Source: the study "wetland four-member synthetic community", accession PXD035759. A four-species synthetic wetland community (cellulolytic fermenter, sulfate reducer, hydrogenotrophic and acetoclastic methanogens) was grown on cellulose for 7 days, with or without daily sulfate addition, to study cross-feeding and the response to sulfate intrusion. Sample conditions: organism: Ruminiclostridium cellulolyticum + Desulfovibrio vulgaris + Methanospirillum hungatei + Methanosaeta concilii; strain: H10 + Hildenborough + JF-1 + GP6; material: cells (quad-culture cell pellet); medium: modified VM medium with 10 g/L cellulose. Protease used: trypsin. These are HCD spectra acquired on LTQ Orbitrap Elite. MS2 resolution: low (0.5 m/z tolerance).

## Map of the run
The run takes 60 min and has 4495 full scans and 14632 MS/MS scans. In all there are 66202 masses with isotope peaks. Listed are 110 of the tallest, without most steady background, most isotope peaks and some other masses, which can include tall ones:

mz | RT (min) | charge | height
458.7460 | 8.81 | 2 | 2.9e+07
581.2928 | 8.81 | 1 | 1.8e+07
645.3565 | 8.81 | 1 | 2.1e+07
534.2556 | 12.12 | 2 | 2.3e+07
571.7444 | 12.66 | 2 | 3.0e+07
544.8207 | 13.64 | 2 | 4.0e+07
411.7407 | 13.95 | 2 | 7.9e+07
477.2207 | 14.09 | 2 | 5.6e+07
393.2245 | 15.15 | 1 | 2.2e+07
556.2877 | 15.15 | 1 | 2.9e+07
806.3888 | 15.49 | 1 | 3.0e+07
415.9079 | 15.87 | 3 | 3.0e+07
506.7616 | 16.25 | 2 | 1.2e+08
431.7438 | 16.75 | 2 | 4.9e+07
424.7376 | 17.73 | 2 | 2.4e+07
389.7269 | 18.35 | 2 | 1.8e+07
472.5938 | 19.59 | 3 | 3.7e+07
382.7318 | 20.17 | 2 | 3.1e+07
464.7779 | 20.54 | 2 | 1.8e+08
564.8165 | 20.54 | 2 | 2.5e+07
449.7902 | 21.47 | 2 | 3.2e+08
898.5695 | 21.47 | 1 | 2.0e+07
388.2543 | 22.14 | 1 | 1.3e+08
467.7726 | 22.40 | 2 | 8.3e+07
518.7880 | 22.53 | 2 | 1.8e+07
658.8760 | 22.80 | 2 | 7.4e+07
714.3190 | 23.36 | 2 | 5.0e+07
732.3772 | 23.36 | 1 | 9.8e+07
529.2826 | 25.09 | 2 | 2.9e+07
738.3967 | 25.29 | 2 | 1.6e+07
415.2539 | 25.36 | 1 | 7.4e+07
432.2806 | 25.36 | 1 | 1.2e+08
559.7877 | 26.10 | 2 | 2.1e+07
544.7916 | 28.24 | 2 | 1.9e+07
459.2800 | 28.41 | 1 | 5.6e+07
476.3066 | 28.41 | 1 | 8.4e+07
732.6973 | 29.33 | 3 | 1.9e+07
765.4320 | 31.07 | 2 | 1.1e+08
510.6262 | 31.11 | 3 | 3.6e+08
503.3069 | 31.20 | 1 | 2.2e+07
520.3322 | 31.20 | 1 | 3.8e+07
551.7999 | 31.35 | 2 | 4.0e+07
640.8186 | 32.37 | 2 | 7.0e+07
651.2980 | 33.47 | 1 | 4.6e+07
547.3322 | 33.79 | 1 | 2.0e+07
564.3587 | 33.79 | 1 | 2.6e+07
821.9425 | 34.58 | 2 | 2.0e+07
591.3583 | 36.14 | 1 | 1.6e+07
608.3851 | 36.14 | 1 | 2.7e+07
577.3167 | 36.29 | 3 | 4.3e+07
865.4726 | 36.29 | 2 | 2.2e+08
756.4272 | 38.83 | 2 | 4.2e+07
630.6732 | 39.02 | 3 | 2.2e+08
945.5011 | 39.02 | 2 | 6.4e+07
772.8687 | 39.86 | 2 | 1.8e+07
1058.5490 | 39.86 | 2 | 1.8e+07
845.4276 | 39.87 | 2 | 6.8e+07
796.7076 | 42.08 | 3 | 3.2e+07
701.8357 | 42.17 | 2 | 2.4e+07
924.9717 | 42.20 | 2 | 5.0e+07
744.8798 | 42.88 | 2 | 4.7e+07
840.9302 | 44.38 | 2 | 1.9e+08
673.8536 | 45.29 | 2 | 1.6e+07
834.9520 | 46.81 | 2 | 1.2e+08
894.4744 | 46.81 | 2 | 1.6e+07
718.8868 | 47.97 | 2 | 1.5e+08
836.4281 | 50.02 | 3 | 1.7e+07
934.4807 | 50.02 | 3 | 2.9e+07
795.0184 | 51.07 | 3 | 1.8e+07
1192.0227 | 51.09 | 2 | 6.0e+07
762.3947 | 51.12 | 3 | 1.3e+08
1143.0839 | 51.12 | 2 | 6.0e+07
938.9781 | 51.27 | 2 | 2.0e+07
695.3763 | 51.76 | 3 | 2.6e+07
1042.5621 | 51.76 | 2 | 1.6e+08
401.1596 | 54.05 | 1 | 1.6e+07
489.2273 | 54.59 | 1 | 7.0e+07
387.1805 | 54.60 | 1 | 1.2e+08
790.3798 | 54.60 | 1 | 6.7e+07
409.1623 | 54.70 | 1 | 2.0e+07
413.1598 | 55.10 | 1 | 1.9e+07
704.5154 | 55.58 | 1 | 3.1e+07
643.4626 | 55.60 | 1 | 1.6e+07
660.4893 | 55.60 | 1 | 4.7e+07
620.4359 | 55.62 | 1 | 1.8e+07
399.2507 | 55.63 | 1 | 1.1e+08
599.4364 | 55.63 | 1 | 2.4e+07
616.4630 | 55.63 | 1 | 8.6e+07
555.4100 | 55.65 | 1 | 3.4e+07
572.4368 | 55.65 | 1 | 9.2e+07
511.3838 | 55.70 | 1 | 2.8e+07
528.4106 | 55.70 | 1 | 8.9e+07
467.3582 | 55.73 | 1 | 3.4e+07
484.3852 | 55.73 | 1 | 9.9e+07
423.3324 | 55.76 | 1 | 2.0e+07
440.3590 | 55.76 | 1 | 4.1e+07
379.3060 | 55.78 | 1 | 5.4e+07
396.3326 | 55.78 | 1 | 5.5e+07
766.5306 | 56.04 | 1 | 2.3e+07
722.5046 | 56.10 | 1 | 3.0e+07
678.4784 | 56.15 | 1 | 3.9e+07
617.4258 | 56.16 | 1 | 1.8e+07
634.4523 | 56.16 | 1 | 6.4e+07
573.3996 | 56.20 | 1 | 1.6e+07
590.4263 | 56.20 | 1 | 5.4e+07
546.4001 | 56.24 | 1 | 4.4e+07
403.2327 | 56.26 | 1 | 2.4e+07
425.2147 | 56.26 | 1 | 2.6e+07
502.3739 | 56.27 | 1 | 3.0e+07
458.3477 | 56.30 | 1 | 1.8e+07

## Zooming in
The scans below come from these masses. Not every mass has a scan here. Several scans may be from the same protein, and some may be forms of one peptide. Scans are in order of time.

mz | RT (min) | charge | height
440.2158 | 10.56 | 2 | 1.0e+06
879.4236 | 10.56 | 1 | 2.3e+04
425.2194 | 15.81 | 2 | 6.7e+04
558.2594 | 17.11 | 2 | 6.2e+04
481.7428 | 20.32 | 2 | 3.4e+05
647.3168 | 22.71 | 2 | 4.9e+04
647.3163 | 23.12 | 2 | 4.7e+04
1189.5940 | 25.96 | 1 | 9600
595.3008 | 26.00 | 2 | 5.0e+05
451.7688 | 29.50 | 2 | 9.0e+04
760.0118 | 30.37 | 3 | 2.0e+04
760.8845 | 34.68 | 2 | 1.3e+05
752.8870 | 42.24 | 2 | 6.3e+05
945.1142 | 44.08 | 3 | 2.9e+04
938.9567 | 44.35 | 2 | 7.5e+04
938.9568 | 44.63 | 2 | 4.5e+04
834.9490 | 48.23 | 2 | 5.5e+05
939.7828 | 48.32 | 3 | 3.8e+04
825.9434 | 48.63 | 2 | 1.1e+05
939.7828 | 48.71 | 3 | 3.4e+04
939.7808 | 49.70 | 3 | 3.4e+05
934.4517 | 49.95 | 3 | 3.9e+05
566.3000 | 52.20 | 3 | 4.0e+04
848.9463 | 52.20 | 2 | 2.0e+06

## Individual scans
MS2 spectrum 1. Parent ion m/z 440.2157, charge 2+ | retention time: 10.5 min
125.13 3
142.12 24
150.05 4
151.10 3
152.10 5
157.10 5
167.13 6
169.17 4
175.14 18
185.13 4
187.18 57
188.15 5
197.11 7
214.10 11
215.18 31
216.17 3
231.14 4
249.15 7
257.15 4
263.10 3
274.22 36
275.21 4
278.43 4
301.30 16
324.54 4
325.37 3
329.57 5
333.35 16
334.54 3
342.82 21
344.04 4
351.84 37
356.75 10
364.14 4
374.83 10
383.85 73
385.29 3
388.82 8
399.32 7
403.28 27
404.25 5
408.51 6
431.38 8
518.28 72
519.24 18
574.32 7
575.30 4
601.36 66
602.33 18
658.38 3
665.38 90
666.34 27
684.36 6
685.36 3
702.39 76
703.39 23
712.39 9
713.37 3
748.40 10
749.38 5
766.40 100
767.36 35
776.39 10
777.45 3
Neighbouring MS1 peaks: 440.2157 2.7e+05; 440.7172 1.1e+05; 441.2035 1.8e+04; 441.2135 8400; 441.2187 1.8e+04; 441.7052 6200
Top candidate: ITM[Oxidation]DEVR - 99%
Protein: Large ribosomal subunit protein uL11 (rplK, B8I5B5)
Fragment matches: y1 (175.14) | y2 (274.22) | y3 (403.28) | y4 (518.28) | y5 (665.38) | y5++ (333.35) | y6 (766.40) | y6++ (383.85) | b2 (215.18) | y1-H2O (157.10) | y3-H2O (385.29) | y6-H2O (748.40) | y6-H2O++ (374.83) | b2-H2O (197.11) | a2 (187.18) | y3 13C (404.25) | y4 13C (519.24) | y5 13C (666.34) | y6 13C (767.36)

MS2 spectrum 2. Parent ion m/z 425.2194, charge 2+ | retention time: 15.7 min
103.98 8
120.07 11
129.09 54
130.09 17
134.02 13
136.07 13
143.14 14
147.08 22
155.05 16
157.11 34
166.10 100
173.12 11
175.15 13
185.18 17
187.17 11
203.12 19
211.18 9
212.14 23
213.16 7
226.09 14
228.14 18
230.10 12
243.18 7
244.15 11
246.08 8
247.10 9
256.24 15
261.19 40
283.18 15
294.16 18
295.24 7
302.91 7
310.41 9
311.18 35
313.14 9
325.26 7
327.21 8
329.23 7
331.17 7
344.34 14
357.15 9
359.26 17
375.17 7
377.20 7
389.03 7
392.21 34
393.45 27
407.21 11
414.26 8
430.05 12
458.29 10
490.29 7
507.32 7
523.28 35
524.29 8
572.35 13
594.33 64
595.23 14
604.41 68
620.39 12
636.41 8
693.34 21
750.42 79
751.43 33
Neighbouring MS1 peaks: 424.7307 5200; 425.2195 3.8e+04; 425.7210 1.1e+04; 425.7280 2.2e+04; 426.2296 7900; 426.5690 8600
Top candidate: VGVAMMNK - 99%
Protein: Uncharacterized protein (Ccel_2274, B8I4V7)
Fragment matches: y1 (147.08) | y2 (261.19) | y3 (392.21) | y4 (523.28) | y5 (594.33) | y6 (693.34) | y7 (750.42) | b2 (157.11) | b3 (256.24) | b4 (327.21) | b5 (458.29) | y2-H2O (243.18) | y2-NH3 (244.15) | y3-NH3 (375.17) | a3 (228.14) | a2 or y1-H2O (129.09) | immonium M (103.98) | y4 13C (524.29) | y5 13C (595.23) | y7 13C (751.43)

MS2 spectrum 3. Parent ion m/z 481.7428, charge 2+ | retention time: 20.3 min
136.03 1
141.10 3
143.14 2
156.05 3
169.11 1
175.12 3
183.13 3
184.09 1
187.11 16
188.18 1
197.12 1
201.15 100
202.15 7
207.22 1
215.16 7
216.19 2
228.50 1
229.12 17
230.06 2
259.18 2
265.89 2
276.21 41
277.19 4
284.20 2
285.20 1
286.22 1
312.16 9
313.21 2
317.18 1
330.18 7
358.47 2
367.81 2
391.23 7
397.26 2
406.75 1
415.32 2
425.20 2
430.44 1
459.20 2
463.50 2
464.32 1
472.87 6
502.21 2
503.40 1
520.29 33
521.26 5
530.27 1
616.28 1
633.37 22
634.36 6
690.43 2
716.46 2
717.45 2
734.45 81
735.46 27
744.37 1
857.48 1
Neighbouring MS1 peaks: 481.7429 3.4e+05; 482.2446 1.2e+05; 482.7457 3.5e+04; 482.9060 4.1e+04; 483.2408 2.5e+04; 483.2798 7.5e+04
Top candidate: DITLEDTR - 99%
Protein: YbbR family protein (Ccel_1202, B8I0I4)
Fragment matches: y1 (175.12) | y2 (276.21) | y3 (391.23) | y4 (520.29) | y5 (633.37) | y6 (734.45) | b2 (229.12) | b3 (330.18) | y6-H2O (716.46) | b3-H2O (312.16) | b4-H2O (425.20) | a2 (201.15) | precursor-H2O++ (472.87) | y4 13C (521.26) | y5 13C (634.36) | y6 13C (735.46)

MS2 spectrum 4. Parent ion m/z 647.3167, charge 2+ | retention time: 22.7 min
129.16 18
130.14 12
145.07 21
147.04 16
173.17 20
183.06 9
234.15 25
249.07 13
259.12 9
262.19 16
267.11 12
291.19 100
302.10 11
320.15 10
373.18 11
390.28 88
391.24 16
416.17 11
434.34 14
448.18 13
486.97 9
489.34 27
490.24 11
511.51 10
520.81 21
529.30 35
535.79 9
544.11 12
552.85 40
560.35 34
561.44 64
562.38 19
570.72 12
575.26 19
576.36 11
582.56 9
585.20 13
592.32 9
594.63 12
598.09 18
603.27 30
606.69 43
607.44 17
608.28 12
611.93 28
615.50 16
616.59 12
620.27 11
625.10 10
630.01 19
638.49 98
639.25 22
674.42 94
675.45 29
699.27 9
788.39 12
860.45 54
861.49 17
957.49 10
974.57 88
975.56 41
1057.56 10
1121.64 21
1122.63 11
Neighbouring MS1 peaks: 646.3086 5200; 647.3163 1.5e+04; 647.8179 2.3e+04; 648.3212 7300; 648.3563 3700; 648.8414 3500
Top candidate: ATM[Oxidation]NWNAVVGSK - 99%
Protein: Phage protein (Ccel_3308, B8I141)
Fragment matches: y1 (147.04) | y2 (234.15) | y3 (291.19) | y4 (390.28) | y5 (489.34) | y6 (560.35) | y7 (674.42) | y8 (860.45) | y9 (974.57) | y10 (1121.64) | y10++ (561.44) | y11++ (611.93) | b2 (173.17) | b3 (320.15) | b4 (434.34) | b5 (620.27) | y1-H2O (129.16) | y9-NH3 (957.49) | b3-H2O (302.10) | b4-H2O (416.17) | b5-NH3 (603.27) | b7-NH3 (788.39) | a2 (145.07) | a5 (592.32) | precursor-H2O++ (638.49) | y4 13C (391.24) | y5 13C (490.24) | y7 13C (675.45) | y8 13C (861.49) | y9 13C (975.56) | y10 13C (1122.63)

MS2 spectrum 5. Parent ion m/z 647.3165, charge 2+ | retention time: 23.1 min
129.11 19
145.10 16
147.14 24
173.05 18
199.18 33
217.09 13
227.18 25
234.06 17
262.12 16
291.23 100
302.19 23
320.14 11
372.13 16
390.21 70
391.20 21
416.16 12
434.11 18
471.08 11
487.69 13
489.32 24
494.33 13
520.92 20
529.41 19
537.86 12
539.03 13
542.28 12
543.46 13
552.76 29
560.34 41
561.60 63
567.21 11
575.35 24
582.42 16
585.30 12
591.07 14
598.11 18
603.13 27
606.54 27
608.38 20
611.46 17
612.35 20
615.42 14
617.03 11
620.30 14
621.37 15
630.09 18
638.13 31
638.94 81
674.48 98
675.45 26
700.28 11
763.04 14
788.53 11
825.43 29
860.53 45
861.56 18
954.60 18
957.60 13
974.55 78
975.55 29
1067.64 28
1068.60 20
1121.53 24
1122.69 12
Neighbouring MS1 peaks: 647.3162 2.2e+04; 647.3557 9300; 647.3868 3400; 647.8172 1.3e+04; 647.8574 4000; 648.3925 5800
Same precursor as scan 4 and at about the same time. The peaks in common include that scan's y4, y5, y6, y7, y8, y9, y10 and y10++.
Top candidate: ATM[Oxidation]NWNAVVGSK - 99%
Protein: Phage protein (Ccel_3308, B8I141)
Fragment matches: y1 (147.14) | y2 (234.06) | y3 (291.23) | y4 (390.21) | y5 (489.32) | y6 (560.34) | y7 (674.48) | y8 (860.53) | y9 (974.55) | y10 (1121.53) | y10++ (561.60) | b2 (173.05) | b3 (320.14) | b4 (434.11) | b5 (620.30) | y1-H2O (129.11) | b3-H2O (302.19) | b4-H2O (416.16) | a2 (145.10) | precursor-H2O++ (638.13) | y4 13C (391.20) | y7 13C (675.45) | y8 13C (861.56) | y9 13C (975.55) | y10 13C (1122.69)

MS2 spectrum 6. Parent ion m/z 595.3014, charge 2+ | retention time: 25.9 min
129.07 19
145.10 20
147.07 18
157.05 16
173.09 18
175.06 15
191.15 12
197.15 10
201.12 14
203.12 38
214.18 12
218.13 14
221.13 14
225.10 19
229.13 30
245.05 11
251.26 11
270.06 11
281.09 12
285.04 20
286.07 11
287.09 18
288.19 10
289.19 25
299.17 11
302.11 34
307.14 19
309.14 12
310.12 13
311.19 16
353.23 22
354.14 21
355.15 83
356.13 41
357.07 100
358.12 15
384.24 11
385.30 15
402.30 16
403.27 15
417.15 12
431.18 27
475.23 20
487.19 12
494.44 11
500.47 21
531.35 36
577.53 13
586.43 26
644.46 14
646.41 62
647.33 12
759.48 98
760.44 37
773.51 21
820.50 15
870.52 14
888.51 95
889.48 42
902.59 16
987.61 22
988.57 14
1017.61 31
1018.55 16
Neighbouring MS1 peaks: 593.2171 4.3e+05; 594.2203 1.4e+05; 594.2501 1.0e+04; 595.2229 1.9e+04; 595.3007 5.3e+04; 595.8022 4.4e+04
Top candidate: SDVEIDEIAAK - 99%
Protein: RNA-metabolising metallo-beta-lactamase (Ccel_1759, B8I2W7)
Fragment matches: y1 (147.07) | y2 (218.13) | y3 (289.19) | y4 (402.30) | y5 (531.35) | y6 (646.41) | y7 (759.48) | y8 (888.51) | y9 (987.61) | y9++ (494.44) | b2 (203.12) | b3 (302.11) | b4 (431.18) | y2-NH3 (201.12) | y4-NH3 (385.30) | y8-H2O (870.52) | a2 (175.06) | precursor-H2O++ (586.43) | y6 13C (647.33) | y7 13C (760.44) | y8 13C (889.48) | y9 13C (988.57)

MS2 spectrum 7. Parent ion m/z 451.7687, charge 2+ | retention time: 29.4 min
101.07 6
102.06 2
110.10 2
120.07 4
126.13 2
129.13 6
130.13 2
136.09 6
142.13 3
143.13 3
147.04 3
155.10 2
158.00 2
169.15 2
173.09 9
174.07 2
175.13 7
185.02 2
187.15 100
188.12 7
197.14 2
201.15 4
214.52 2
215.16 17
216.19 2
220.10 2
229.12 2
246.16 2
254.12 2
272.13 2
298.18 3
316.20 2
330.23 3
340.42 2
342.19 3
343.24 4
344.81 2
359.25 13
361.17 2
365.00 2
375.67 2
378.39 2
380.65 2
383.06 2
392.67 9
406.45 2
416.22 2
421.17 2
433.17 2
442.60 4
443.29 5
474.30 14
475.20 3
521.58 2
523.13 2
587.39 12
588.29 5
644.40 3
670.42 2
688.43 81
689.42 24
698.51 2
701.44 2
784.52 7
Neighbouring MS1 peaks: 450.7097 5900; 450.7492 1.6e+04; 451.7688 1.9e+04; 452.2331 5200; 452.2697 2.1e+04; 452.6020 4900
Top candidate: TITLDLAR - 99%
Protein: YbbR family protein (Ccel_1202, B8I0I4)
Fragment matches: y1 (175.13) | y2 (246.16) | y3 (359.25) | y4 (474.30) | y5 (587.39) | y6 (688.43) | b2 (215.16) | b3 (316.20) | y3-NH3 (342.19) | y6-H2O (670.42) | y7-NH3 (784.52) | b2-H2O (197.14) | b3-H2O (298.18) | a2 (187.15) | y4 13C (475.20) | y5 13C (588.29) | y6 13C (689.42)

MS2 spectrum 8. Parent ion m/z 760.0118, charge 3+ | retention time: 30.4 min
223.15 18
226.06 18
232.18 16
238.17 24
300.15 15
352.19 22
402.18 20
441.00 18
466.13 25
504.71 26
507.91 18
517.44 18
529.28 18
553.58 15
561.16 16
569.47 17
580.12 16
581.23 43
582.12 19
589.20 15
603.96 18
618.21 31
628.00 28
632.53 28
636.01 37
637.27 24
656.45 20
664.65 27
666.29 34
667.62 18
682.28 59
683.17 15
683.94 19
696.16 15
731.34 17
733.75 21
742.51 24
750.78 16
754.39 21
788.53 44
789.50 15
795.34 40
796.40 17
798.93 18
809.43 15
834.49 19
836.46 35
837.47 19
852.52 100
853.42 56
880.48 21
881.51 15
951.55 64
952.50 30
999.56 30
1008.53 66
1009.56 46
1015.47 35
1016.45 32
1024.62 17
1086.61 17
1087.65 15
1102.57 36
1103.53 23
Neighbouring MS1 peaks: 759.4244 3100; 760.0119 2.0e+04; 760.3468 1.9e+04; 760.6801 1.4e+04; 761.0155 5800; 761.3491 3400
Top candidate: TLHPDNMAAGPASYGLTDSM[Oxidation]GR - 99%
Protein: GGGtGRT protein (Ccel_0323, B8I5P3)
Fragment matches: y2 (232.18) | y4 (466.13) | y5 (581.23) | y6 (682.28) | y7 (795.34) | y8 (852.52) | y9 (1015.47) | y10 (1102.57) | y12++ (636.01) | y13++ (664.65) | b3 (352.19) | b7 (809.43) | b8 (880.48) | b8++ (441.00) | b9 (951.55) | b10 (1008.53) | b10++ (504.71) | b11++ (553.58) | b12++ (589.20) | b13++ (632.53) | b15++ (742.51) | b16++ (798.93) | y8-H2O (834.49) | precursor-H2O+++ (754.39) | y5 13C (582.12) | y6 13C (683.17) | y7 13C (796.40) | y8 13C (853.42) | b9 13C (952.50) | b10 13C (1009.56) | y10 13C (1103.53)

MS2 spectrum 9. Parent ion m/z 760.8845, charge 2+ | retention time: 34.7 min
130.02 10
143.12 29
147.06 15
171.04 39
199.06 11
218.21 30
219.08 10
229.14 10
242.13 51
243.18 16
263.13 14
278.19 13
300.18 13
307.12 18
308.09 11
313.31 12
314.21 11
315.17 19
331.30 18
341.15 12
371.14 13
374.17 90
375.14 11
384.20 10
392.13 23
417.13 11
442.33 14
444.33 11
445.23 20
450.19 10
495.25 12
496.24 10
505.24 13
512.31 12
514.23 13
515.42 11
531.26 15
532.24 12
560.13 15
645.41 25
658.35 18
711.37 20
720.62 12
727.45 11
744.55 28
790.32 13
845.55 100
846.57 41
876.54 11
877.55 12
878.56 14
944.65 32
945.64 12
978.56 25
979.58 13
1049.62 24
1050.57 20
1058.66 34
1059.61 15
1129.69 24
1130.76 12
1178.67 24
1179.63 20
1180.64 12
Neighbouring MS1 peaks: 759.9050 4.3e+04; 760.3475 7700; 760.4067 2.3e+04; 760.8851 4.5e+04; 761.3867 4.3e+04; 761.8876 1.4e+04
Top candidate: EDM[Oxidation]ANVTVNSLLAK - 99%
Protein: YbbR family protein (Ccel_1202, B8I0I4)
Fragment matches: y1 (147.06) | y2 (218.21) | y3 (331.30) | y4 (444.33) | y5 (531.26) | y6 (645.41) | y7 (744.55) | y8 (845.55) | y9 (944.65) | y10 (1058.66) | y11 (1129.69) | b3 (392.13) | b8 (876.54) | y3-H2O (313.31) | y7-NH3 (727.45) | b3-H2O (374.17) | b4-H2O (445.23) | b5-NH3 (560.13) | b6-H2O (658.35) | b3-H2O 13C (375.14) | y8 13C (846.57) | y9 13C (945.64) | y10 13C (1059.61) | y11 13C (1130.76)

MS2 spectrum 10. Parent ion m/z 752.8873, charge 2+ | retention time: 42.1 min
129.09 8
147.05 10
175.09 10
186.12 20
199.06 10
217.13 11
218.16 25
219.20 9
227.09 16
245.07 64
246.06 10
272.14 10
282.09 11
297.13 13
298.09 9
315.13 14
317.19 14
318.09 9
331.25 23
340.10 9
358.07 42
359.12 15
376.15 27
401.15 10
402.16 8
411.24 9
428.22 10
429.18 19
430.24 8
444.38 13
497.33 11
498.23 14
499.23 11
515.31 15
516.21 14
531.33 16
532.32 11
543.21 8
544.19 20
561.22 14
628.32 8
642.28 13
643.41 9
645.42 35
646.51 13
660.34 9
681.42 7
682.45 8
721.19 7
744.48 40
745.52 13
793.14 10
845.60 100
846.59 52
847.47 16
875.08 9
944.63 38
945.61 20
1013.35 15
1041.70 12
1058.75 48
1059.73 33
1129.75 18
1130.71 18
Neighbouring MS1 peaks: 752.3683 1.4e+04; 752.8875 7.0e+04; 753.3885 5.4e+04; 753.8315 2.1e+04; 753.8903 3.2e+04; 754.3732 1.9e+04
Relative to scan 9, this peptide measures about 15.99 Da lighter. Recurring here: that scan's y4, y5, y6, y7, y8, y9, y10 and y11. Moved by the same mass: that scan's b3 to 376.15.
Top candidate: EDMANVTVNSLLAK - 99%
Protein: YbbR family protein (Ccel_1202, B8I0I4)
Fragment matches: y1 (147.05) | y2 (218.16) | y3 (331.25) | y4 (444.38) | y5 (531.33) | y6 (645.42) | y7 (744.48) | y8 (845.60) | y9 (944.63) | y10 (1058.75) | y11 (1129.75) | b2 (245.07) | b3 (376.15) | b5 (561.22) | b6 (660.34) | y1-H2O (129.09) | b2-H2O (227.09) | b3-H2O (358.07) | b4-H2O (429.18) | b5-H2O (543.21) | b5-NH3 (544.19) | b6-H2O (642.28) | a2 (217.13) | b3-H2O 13C (359.12) | b4-H2O 13C (430.24) | y6 13C (646.51) | y7 13C (745.52) | y8 13C (846.59) | y9 13C (945.61) | y10 13C (1059.73)

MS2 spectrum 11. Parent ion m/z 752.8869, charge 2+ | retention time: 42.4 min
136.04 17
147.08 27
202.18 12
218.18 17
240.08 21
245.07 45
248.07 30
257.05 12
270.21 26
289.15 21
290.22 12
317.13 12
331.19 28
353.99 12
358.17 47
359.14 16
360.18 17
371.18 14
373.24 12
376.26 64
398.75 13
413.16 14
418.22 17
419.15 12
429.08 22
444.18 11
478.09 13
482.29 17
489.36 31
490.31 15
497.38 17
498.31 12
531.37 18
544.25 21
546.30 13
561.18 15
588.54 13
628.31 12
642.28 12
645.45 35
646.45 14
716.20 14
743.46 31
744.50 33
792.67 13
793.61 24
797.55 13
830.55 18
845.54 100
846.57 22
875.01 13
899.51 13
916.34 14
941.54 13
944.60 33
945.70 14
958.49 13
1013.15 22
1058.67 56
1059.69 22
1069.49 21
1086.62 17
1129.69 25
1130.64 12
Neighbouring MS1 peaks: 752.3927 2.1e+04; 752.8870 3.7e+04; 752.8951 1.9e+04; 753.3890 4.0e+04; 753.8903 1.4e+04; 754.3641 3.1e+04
The same precursor as scan 10 and at about the same time. Shared peaks include scan 10's y3, y5, y6, y7, y8, y9, y10 and y11.
Top candidate: EDMANVTVNSLLAK - 99%
Protein: YbbR family protein (Ccel_1202, B8I0I4)
Fragment matches: y1 (147.08) | y2 (218.18) | y3 (331.19) | y5 (531.37) | y6 (645.45) | y7 (744.50) | y8 (845.54) | y9 (944.60) | y10 (1058.67) | y11 (1129.69) | b2 (245.07) | b3 (376.26) | b5 (561.18) | b3-H2O (358.17) | b4-H2O (429.08) | b5-NH3 (544.25) | b6-H2O (642.28) | b3-H2O 13C (359.14) | y6 13C (646.45) | y8 13C (846.57) | y9 13C (945.70) | y10 13C (1059.69) | y11 13C (1130.64)

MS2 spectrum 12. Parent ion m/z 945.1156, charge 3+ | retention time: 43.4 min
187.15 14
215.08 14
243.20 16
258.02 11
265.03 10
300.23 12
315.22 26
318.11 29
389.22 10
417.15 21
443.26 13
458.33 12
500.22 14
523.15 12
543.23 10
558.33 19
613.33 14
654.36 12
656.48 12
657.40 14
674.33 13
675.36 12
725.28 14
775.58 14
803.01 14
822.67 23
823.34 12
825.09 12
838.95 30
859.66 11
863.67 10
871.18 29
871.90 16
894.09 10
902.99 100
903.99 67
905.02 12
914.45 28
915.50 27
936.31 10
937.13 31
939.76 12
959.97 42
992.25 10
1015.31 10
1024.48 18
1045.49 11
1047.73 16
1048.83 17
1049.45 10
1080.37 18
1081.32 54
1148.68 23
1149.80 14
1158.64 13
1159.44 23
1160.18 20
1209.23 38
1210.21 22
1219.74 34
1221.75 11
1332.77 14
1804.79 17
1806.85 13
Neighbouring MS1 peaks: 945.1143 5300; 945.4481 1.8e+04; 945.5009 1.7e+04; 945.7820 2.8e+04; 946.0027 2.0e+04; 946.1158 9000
Top candidate: TTDVTGVIEIPEGTEM[Oxidation]VMPGDHITM[Oxidation]K - 75% or TTDVTGVIEIPEGTEM[Oxidation]VM[Oxidation]PGDHITMK - 10% or TTDVTGVIEIPEGTEMVM[Oxidation]PGDHITM[Oxidation]K - 5%
Protein: Elongation factor Tu (tuf, B8I5N8)
Fragment matches under the best match: y8 (914.45) | y9 (1045.49) | y9++ (523.15) | y16 (1804.79) | y16++ (902.99) | y19++ (1080.37) | y21++ (1158.64) | y22++ (1209.23) | b3 (318.11) | b4 (417.15) | b7 (674.33) | b23++ (1219.74) | y16-H2O++ (894.09) | b3-H2O (300.23) | b5-H2O (500.22) | a4 (389.22)

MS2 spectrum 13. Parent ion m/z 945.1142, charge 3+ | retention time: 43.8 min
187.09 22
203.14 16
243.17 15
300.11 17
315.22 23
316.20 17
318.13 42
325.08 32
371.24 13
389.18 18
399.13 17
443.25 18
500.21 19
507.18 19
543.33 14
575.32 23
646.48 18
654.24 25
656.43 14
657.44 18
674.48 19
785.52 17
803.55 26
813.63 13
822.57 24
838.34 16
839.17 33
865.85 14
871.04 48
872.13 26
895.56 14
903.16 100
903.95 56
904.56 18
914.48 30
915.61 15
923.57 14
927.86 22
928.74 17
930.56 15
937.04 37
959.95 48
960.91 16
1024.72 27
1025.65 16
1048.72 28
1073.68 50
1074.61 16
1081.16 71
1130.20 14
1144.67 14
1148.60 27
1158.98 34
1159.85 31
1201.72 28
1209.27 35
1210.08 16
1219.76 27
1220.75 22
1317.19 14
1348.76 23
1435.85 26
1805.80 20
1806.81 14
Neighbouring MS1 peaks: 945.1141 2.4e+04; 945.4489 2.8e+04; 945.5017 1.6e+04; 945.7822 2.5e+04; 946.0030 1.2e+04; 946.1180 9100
Top candidate: TTDVTGVIEIPEGTEM[Oxidation]VMPGDHITM[Oxidation]K - 60% or TTDVTGVIEIPEGTEMVM[Oxidation]PGDHITM[Oxidation]K - 15% or TTDVTGVIEIPEGTEM[Oxidation]VM[Oxidation]PGDHITMK - 10%
Protein: Elongation factor Tu (tuf, B8I5N8)
Fragment matches under the best match: y8 (914.48) | y10 (1144.67) | y16++ (903.16) | y20++ (1130.20) | y21++ (1158.98) | y22++ (1209.27) | b2 (203.14) | b3 (318.13) | b6 (575.32) | b7 (674.48) | b3-H2O (300.11) | b4-H2O (399.13) | b5-H2O (500.21) | a4 (389.18) | y11++ or a7 (646.48) | y8 13C (915.61)

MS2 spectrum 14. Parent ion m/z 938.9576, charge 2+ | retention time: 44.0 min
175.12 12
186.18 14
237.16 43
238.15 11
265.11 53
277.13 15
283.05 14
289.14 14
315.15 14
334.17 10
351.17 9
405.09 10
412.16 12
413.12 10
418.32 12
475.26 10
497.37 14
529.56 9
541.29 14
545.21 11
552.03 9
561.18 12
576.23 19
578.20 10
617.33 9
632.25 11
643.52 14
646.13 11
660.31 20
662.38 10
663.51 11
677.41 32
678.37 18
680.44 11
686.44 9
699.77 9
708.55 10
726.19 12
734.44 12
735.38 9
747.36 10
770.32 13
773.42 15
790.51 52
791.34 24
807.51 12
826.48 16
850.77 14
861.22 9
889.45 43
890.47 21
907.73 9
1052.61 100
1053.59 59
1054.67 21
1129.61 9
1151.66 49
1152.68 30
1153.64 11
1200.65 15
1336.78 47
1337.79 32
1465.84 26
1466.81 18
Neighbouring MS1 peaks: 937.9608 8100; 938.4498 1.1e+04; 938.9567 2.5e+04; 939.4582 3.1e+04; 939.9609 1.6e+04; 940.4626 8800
Top candidate: TYFEGQVYVLTSAEGGR - 99%
Protein: Elongation factor Tu (tuf, B8I5N8)
Fragment matches: y1 (175.12) | y3 (289.14) | y4 (418.32) | y6 (576.23) | y7 (677.41) | y8 (790.51) | y9 (889.45) | y10 (1052.61) | y11 (1151.66) | y13 (1336.78) | y14 (1465.84) | b2 (265.11) | b3 (412.16) | b4 (541.29) | b6 (726.19) | b10 (1200.65) | y8-NH3 (773.42) | b7-H2O (807.51) | a2 (237.16) | y7 13C (678.37) | y8 13C (791.34) | y9 13C (890.47) | y10 13C (1053.59) | y11 13C (1152.68) | y13 13C (1337.79) | y14 13C (1466.81)

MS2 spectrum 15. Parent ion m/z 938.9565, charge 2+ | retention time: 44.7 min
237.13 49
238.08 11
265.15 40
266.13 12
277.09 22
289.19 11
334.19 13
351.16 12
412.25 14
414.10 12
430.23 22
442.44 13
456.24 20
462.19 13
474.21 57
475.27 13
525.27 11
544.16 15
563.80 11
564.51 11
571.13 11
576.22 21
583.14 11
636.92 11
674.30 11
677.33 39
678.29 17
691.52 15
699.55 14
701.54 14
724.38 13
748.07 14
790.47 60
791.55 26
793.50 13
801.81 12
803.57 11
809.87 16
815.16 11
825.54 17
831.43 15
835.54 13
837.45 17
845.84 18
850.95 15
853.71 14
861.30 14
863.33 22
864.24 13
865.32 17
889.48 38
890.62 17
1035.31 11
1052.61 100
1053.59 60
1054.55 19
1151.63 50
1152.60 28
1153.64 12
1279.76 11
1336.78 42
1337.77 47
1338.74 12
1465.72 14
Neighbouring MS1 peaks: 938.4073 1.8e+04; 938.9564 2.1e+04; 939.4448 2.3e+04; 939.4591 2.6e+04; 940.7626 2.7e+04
Same precursor as scan 14. Recurring here: scan 14's y6, y7, y8, y9, y10, y11, y13 and y14.
Top candidate: TYFEGQVYVLTSAEGGR - 99%
Protein: Elongation factor Tu (tuf, B8I5N8)
Fragment matches: y3 (289.19) | y6 (576.22) | y7 (677.33) | y8 (790.47) | y9 (889.48) | y10 (1052.61) | y11 (1151.63) | y12 (1279.76) | y13 (1336.78) | y14 (1465.72) | b2 (265.15) | b3 (412.25) | b7 (825.54) | a2 (237.13) | y7 13C (678.29) | y8 13C (791.55) | y9 13C (890.62) | y10 13C (1053.59) | y11 13C (1152.60)

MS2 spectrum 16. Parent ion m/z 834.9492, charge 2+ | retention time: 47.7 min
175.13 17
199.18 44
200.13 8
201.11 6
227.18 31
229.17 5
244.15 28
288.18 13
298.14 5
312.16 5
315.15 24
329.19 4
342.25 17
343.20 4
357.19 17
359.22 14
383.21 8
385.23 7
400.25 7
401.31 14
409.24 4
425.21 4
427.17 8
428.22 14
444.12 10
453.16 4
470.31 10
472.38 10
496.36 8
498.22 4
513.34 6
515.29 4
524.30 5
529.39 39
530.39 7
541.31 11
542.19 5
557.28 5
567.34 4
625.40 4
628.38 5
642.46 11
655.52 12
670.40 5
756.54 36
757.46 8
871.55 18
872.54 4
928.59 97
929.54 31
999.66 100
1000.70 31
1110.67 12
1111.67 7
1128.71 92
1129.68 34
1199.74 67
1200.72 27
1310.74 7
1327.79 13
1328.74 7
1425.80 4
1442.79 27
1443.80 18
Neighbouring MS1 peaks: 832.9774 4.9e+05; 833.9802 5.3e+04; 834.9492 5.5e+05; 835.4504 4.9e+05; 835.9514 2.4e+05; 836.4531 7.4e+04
Top candidate: LLDQAEAGDNIGALLR - 99%
Protein: Elongation factor Tu (tuf, B8I5N8)
Fragment matches: y1 (175.13) | y2 (288.18) | y3 (401.31) | y4 (472.38) | y5 (529.39) | y6 (642.46) | y7 (756.54) | y8 (871.55) | y9 (928.59) | y10 (999.66) | y11 (1128.71) | y12 (1199.74) | y13 (1327.79) | y14 (1442.79) | b2 (227.18) | b3 (342.25) | b4 (470.31) | b5 (541.31) | b6 (670.40) | y6-NH3 (625.40) | y11-H2O (1110.67) | y13-NH3 (1310.74) | y13-H2O++ (655.52) | y14-NH3 (1425.80) | b4-NH3 (453.16) | b5-NH3 (524.30) | a2 (199.18) | a5 (513.34) | y5 13C (530.39) | y7 13C (757.46) | y8 13C (872.54) | y9 13C (929.54) | y10 13C (1000.70) | y11 13C (1129.68) | y12 13C (1200.72) | y13 13C (1328.74) | y14 13C (1443.80)

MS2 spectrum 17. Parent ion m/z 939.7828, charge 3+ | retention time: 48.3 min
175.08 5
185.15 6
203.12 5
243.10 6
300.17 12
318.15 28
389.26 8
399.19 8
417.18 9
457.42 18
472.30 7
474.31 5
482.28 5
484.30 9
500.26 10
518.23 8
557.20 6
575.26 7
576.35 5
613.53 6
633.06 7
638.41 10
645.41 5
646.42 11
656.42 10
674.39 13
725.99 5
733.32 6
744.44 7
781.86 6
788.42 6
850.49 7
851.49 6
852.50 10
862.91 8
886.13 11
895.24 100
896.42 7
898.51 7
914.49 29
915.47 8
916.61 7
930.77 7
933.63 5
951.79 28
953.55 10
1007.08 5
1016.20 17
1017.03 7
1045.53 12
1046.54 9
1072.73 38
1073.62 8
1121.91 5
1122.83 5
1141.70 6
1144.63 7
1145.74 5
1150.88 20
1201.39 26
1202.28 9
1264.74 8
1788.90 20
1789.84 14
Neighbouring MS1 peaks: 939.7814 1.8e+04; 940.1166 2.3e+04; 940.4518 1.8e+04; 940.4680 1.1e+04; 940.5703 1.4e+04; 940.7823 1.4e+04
Top candidate: TTDVTGVIEIPEGTEMVMPGDHITM[Oxidation]K - 98%
Protein: Elongation factor Tu (tuf, B8I5N8)
Fragment matches: y5 (645.41) | y8 (914.49) | y9 (1045.53) | y10 (1144.63) | y11++ (638.41) | y14++ (781.86) | y16 (1788.90) | y16++ (895.24) | y17++ (951.79) | y18++ (1016.20) | y19++ (1072.73) | y21++ (1150.88) | y22++ (1201.39) | b2 (203.12) | b3 (318.15) | b4 (417.18) | b5 (518.23) | b6 (575.26) | b7 (674.39) | y13-H2O++ (744.44) | y16-H2O++ (886.13) | y18-H2O++ (1007.08) | y21-H2O++ (1141.70) | b2-H2O (185.15) | b3-H2O (300.17) | b4-H2O (399.19) | b5-H2O (500.26) | b7-H2O (656.42) | b9-H2O (898.51) | a2 (175.08) | a4 (389.26) | a7 (646.42) | y8 13C (915.47) | y9 13C (1046.54) | y10 13C (1145.74) | y16 13C (1789.84)

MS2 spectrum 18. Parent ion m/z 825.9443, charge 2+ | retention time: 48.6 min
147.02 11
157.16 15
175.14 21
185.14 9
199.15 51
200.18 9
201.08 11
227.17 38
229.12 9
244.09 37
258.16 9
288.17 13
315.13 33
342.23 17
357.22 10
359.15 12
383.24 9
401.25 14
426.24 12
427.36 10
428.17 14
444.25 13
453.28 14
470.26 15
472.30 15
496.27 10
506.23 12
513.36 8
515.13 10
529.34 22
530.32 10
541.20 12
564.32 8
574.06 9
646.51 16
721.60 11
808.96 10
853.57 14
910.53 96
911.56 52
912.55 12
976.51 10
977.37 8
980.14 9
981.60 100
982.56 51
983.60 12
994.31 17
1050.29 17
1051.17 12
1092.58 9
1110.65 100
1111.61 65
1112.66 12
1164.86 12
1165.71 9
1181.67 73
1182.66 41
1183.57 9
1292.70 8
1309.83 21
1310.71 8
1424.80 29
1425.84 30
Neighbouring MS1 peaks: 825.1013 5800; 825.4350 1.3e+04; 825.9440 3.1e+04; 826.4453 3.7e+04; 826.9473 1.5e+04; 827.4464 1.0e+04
Compared with scan 16, the neutral mass is about 18.01 Da lighter. Shared peaks include that scan's b3, b4, b5, y1, y2, y3, y4 and y5. Moved by the same mass: scan 16's y8 to 853.57, y9 to 910.53, y10 to 981.60, y11 to 1110.65, y12 to 1181.67.
Top candidate: LLDQAEAGD[Dehydrated]NIGALLR - 85% or something unlisted - 15%
Protein: Elongation factor Tu (tuf, B8I5N8)
Fragment matches: y1 (175.14) | y2 (288.17) | y3 (401.25) | y4 (472.30) | y5 (529.34) | y8 (853.57) | y9 (910.53) | y10 (981.60) | y11 (1110.65) | y12 (1181.67) | y13 (1309.83) | y14 (1424.80) | b2 (227.17) | b3 (342.23) | b4 (470.26) | b5 (541.20) | y1-H2O (157.16) | y3-H2O (383.24) | y11-H2O (1092.58) | y13-NH3 (1292.70) | b4-NH3 (453.28) | a2 (199.15) | a5 (513.36) | y5 13C (530.32) | y9 13C (911.56) | y10 13C (982.56) | y11 13C (1111.61) | y12 13C (1182.66) | y13 13C (1310.71) | y14 13C (1425.84)

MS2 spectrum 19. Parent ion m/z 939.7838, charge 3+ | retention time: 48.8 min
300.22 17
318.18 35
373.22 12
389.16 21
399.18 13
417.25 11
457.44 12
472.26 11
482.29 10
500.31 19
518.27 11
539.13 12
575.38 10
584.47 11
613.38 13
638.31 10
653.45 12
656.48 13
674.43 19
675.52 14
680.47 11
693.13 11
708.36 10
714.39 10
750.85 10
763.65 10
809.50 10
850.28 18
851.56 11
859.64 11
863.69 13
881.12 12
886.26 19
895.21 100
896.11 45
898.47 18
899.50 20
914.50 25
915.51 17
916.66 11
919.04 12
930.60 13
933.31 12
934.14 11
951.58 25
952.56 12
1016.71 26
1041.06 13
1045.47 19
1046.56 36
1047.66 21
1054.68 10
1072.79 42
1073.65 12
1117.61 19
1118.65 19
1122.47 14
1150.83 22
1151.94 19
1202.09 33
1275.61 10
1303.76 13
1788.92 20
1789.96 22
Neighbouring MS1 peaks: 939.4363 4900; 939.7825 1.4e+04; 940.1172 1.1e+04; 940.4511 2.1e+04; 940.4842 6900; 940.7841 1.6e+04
The same precursor as scan 17 and at about the same time. The peaks in common include that scan's y8, y9, y11++, y16, y16++, y17++, y19++ and y21++.
Top candidate: TTDVTGVIEIPEGTEMVMPGDHITM[Oxidation]K - 80% or TTDVTGVIEIPEGTEMVM[Oxidation]PGDHITMK - 5%
Protein: Elongation factor Tu (tuf, B8I5N8)
Fragment matches under the best match: y8 (914.50) | y9 (1045.47) | y11 (1275.61) | y11++ (638.31) | y16 (1788.92) | y16++ (895.21) | y17++ (951.58) | y19++ (1072.79) | y20++ (1122.47) | y21++ (1150.83) | b3 (318.18) | b4 (417.25) | b5 (518.27) | b6 (575.38) | b7 (674.43) | b3-H2O (300.22) | b4-H2O (399.18) | b5-H2O (500.31) | b7-H2O (656.48) | b9-H2O (898.47) | y8 13C (915.51) | y16 13C (1789.96)

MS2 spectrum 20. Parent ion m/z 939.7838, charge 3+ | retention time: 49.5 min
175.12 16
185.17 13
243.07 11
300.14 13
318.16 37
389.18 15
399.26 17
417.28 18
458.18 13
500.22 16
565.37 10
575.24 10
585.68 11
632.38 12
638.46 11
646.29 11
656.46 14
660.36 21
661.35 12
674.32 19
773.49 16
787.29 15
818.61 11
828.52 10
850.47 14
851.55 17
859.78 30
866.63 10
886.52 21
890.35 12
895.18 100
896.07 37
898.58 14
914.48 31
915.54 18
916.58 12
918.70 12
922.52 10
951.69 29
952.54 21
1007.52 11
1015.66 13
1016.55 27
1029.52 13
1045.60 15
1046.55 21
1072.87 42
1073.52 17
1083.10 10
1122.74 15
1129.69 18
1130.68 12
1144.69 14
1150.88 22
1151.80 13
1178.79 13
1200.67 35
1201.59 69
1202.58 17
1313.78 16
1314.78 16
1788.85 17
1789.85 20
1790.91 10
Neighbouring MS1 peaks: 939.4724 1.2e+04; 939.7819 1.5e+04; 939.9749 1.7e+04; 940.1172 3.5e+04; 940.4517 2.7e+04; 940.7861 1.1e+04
The same precursor as scan 17. The peaks in common include that scan's y9, y10, y11++, y16, y16++, y17++, y19++ and y21++.
Top candidate: TTDVTGVIEIPEGTEMVMPGDHITM[Oxidation]K - 80% or TTDVTGVIEIPEGTEMVM[Oxidation]PGDHITMK - 10%
Protein: Elongation factor Tu (tuf, B8I5N8)
Fragment matches under the best match: y8 (914.48) | y9 (1045.60) | y10 (1144.69) | y11++ (638.46) | y16 (1788.85) | y16++ (895.18) | y17++ (951.69) | y19++ (1072.87) | y21++ (1150.88) | y22++ (1200.67) | b3 (318.16) | b4 (417.28) | b6 (575.24) | b7 (674.32) | b2-H2O (185.17) | b3-H2O (300.14) | b4-H2O (399.26) | b5-H2O (500.22) | b9-H2O (898.58) | a2 (175.12) | b10 or b20++ (1029.52) | y8 13C (915.54) | y16 13C (1789.85)

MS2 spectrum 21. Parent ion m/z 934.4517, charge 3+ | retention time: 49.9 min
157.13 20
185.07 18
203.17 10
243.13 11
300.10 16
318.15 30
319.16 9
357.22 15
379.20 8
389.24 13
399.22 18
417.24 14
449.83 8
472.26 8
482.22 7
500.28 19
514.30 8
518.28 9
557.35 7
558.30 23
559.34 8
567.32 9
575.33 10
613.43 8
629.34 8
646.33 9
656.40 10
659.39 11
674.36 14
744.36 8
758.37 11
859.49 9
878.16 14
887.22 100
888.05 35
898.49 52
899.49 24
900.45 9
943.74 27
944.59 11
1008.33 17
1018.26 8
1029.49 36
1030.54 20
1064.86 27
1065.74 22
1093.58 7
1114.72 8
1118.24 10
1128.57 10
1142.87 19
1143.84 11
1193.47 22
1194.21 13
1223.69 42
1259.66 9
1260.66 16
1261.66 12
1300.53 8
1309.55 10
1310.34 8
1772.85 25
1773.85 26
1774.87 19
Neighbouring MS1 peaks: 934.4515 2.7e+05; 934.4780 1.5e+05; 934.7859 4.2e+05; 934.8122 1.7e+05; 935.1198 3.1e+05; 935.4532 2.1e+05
Compared with scan 17, the neutral mass is about 15.99 Da lighter. Shared peaks include that scan's b2, b3, b4, b5, b6 and b7. Shifted by that mass, divided by the ion's charge: that scan's y5 to 629.34, y8 to 898.49, y9 to 1029.49, y10 to 1128.57, y18++ to 1008.33.
Top candidate: TTDVTGVIEIPEGTEMVMPGDHITMK - 99%
Protein: Elongation factor Tu (tuf, B8I5N8)
Fragment matches: y3 (379.20) | y5 (629.34) | y6 (744.36) | y8 (898.49) | y8++ (449.83) | y9 (1029.49) | y10 (1128.57) | y11 (1259.66) | y18++ (1008.33) | y19++ (1064.86) | y21++ (1142.87) | y22++ (1193.47) | y24++ (1300.53) | b2 (203.17) | b3 (318.15) | b4 (417.24) | b5 (518.28) | b6 (575.33) | b7 (674.36) | b2-H2O (185.07) | b3-H2O (300.10) | b4-H2O (399.22) | b5-H2O (500.28) | b6-H2O (557.35) | b7-H2O (656.40) | a4 (389.24) | a7 (646.33) | b17-H2O++ or y16-H2O++ (878.16) | b17++ or y16++ (887.22) | y17++ or b18-H2O++ (943.74) | y16 or b17 (1772.85) | y8 13C (899.49) | y9 13C (1030.54)

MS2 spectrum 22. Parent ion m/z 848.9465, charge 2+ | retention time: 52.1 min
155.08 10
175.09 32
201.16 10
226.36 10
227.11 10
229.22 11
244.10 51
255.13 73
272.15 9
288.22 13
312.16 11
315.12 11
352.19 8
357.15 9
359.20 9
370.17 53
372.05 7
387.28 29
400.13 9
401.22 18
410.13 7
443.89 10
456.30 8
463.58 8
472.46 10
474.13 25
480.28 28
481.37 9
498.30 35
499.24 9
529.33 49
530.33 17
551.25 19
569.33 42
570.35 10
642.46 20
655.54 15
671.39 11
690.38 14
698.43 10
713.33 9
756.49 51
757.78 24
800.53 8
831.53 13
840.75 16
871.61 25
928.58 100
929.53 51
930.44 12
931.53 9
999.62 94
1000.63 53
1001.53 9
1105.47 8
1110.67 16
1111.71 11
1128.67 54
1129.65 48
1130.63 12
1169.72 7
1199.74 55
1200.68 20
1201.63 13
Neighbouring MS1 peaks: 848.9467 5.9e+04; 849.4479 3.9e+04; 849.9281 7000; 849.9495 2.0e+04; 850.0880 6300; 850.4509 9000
Relative to scan 16, this peptide measures about 27.99 Da heavier. Shared peaks include that scan's y5, y6, y7, y8, y9, y10, y11 and y12. Moved by the same mass: scan 16's b2 to 255.13, b3 to 370.17, b4 to 498.30, b5 to 569.33, b6 to 698.43.
Top candidate: [Formyl]-LLDQAEAGDNIGALLR - 85% or something unlisted - 15%
Protein: Elongation factor Tu (tuf, B8I5N8)
Fragment matches: y1 (175.09) | y2 (288.22) | y3 (401.22) | y4 (472.46) | y5 (529.33) | y6 (642.46) | y7 (756.49) | y8 (871.61) | y9 (928.58) | y10 (999.62) | y11 (1128.67) | y12 (1199.74) | b2 (255.13) | b3 (370.17) | b4 (498.30) | b5 (569.33) | b6 (698.43) | y11-H2O (1110.67) | b3-H2O (352.19) | b4-H2O (480.28) | b5-H2O (551.25) | b4-H2O 13C (481.37) | b4 13C (499.24) | y5 13C (530.33) | b5 13C (570.35) | y9 13C (929.53) | y10 13C (1000.63) | y11-H2O 13C (1111.71) | y11 13C (1129.65) | y12 13C (1200.68)

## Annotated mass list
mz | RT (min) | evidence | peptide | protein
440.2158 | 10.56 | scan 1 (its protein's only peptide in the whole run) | ITM[Oxidation]DEVR | rplK (rests on one peptide)
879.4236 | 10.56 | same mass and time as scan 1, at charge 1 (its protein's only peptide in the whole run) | ITM[Oxidation]DEVR | rplK (rests on one peptide)
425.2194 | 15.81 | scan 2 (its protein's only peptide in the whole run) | VGVAMMNK | Uncharacterized protein (B8I4V7) (rests on one peptide)
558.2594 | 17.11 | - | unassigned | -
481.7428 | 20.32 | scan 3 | DITLEDTR | YbbR family protein (B8I0I4)
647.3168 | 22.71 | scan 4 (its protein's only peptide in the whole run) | ATM[Oxidation]NWNAVVGSK | Phage protein (B8I141) (rests on one peptide)
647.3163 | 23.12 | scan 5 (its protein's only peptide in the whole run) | ATM[Oxidation]NWNAVVGSK | Phage protein (B8I141) (rests on one peptide)
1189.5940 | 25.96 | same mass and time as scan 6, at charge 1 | SDVEIDEIAAK | RNA-metabolising metallo-beta-lactamase (B8I2W7)
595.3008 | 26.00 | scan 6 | SDVEIDEIAAK | RNA-metabolising metallo-beta-lactamase (B8I2W7)
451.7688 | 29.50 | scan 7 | TITLDLAR | YbbR family protein (B8I0I4)
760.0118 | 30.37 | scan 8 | TLHPDNMAAGPASYGLTDSM[Oxidation]GR | GGGtGRT protein (B8I5P3)
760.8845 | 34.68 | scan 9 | EDM[Oxidation]ANVTVNSLLAK | YbbR family protein (B8I0I4)
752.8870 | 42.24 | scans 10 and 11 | EDMANVTVNSLLAK | YbbR family protein (B8I0I4)
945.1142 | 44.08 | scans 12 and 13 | TTDVTGVIEIPEGTEM[Oxidation]VMPGDHITM[Oxidation]K (site uncertain) | tuf
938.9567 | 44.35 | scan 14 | TYFEGQVYVLTSAEGGR | tuf
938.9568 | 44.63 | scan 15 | TYFEGQVYVLTSAEGGR | tuf
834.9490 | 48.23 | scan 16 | LLDQAEAGDNIGALLR | tuf
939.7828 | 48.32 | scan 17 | TTDVTGVIEIPEGTEMVMPGDHITM[Oxidation]K | tuf
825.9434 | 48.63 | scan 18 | LLDQAEAGD[Dehydrated]NIGALLR | tuf
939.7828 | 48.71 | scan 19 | TTDVTGVIEIPEGTEMVMPGDHITM[Oxidation]K (site uncertain) | tuf
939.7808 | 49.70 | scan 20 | TTDVTGVIEIPEGTEMVMPGDHITM[Oxidation]K (site uncertain) | tuf
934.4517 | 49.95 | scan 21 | TTDVTGVIEIPEGTEMVMPGDHITMK | tuf
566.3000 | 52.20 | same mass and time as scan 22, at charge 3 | [Formyl]-LLDQAEAGDNIGALLR | tuf
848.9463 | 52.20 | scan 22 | [Formyl]-LLDQAEAGDNIGALLR | tuf

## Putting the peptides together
- Scans 3, 7, 9, 10 and 11: 3 peptides of YbbR family protein (Ccel_1202, B8I0I4). These scans cover residues 122-129, 320-327 and 349-362 of its 414 residues.
- Scans 12, 13, 14, 15, 16, 17, 18, 19, 20, 21 and 22: 3 peptides of Elongation factor Tu (tuf, B8I5N8). These scans cover residues 271-286, 309-325 and 341-366 of its 400 residues.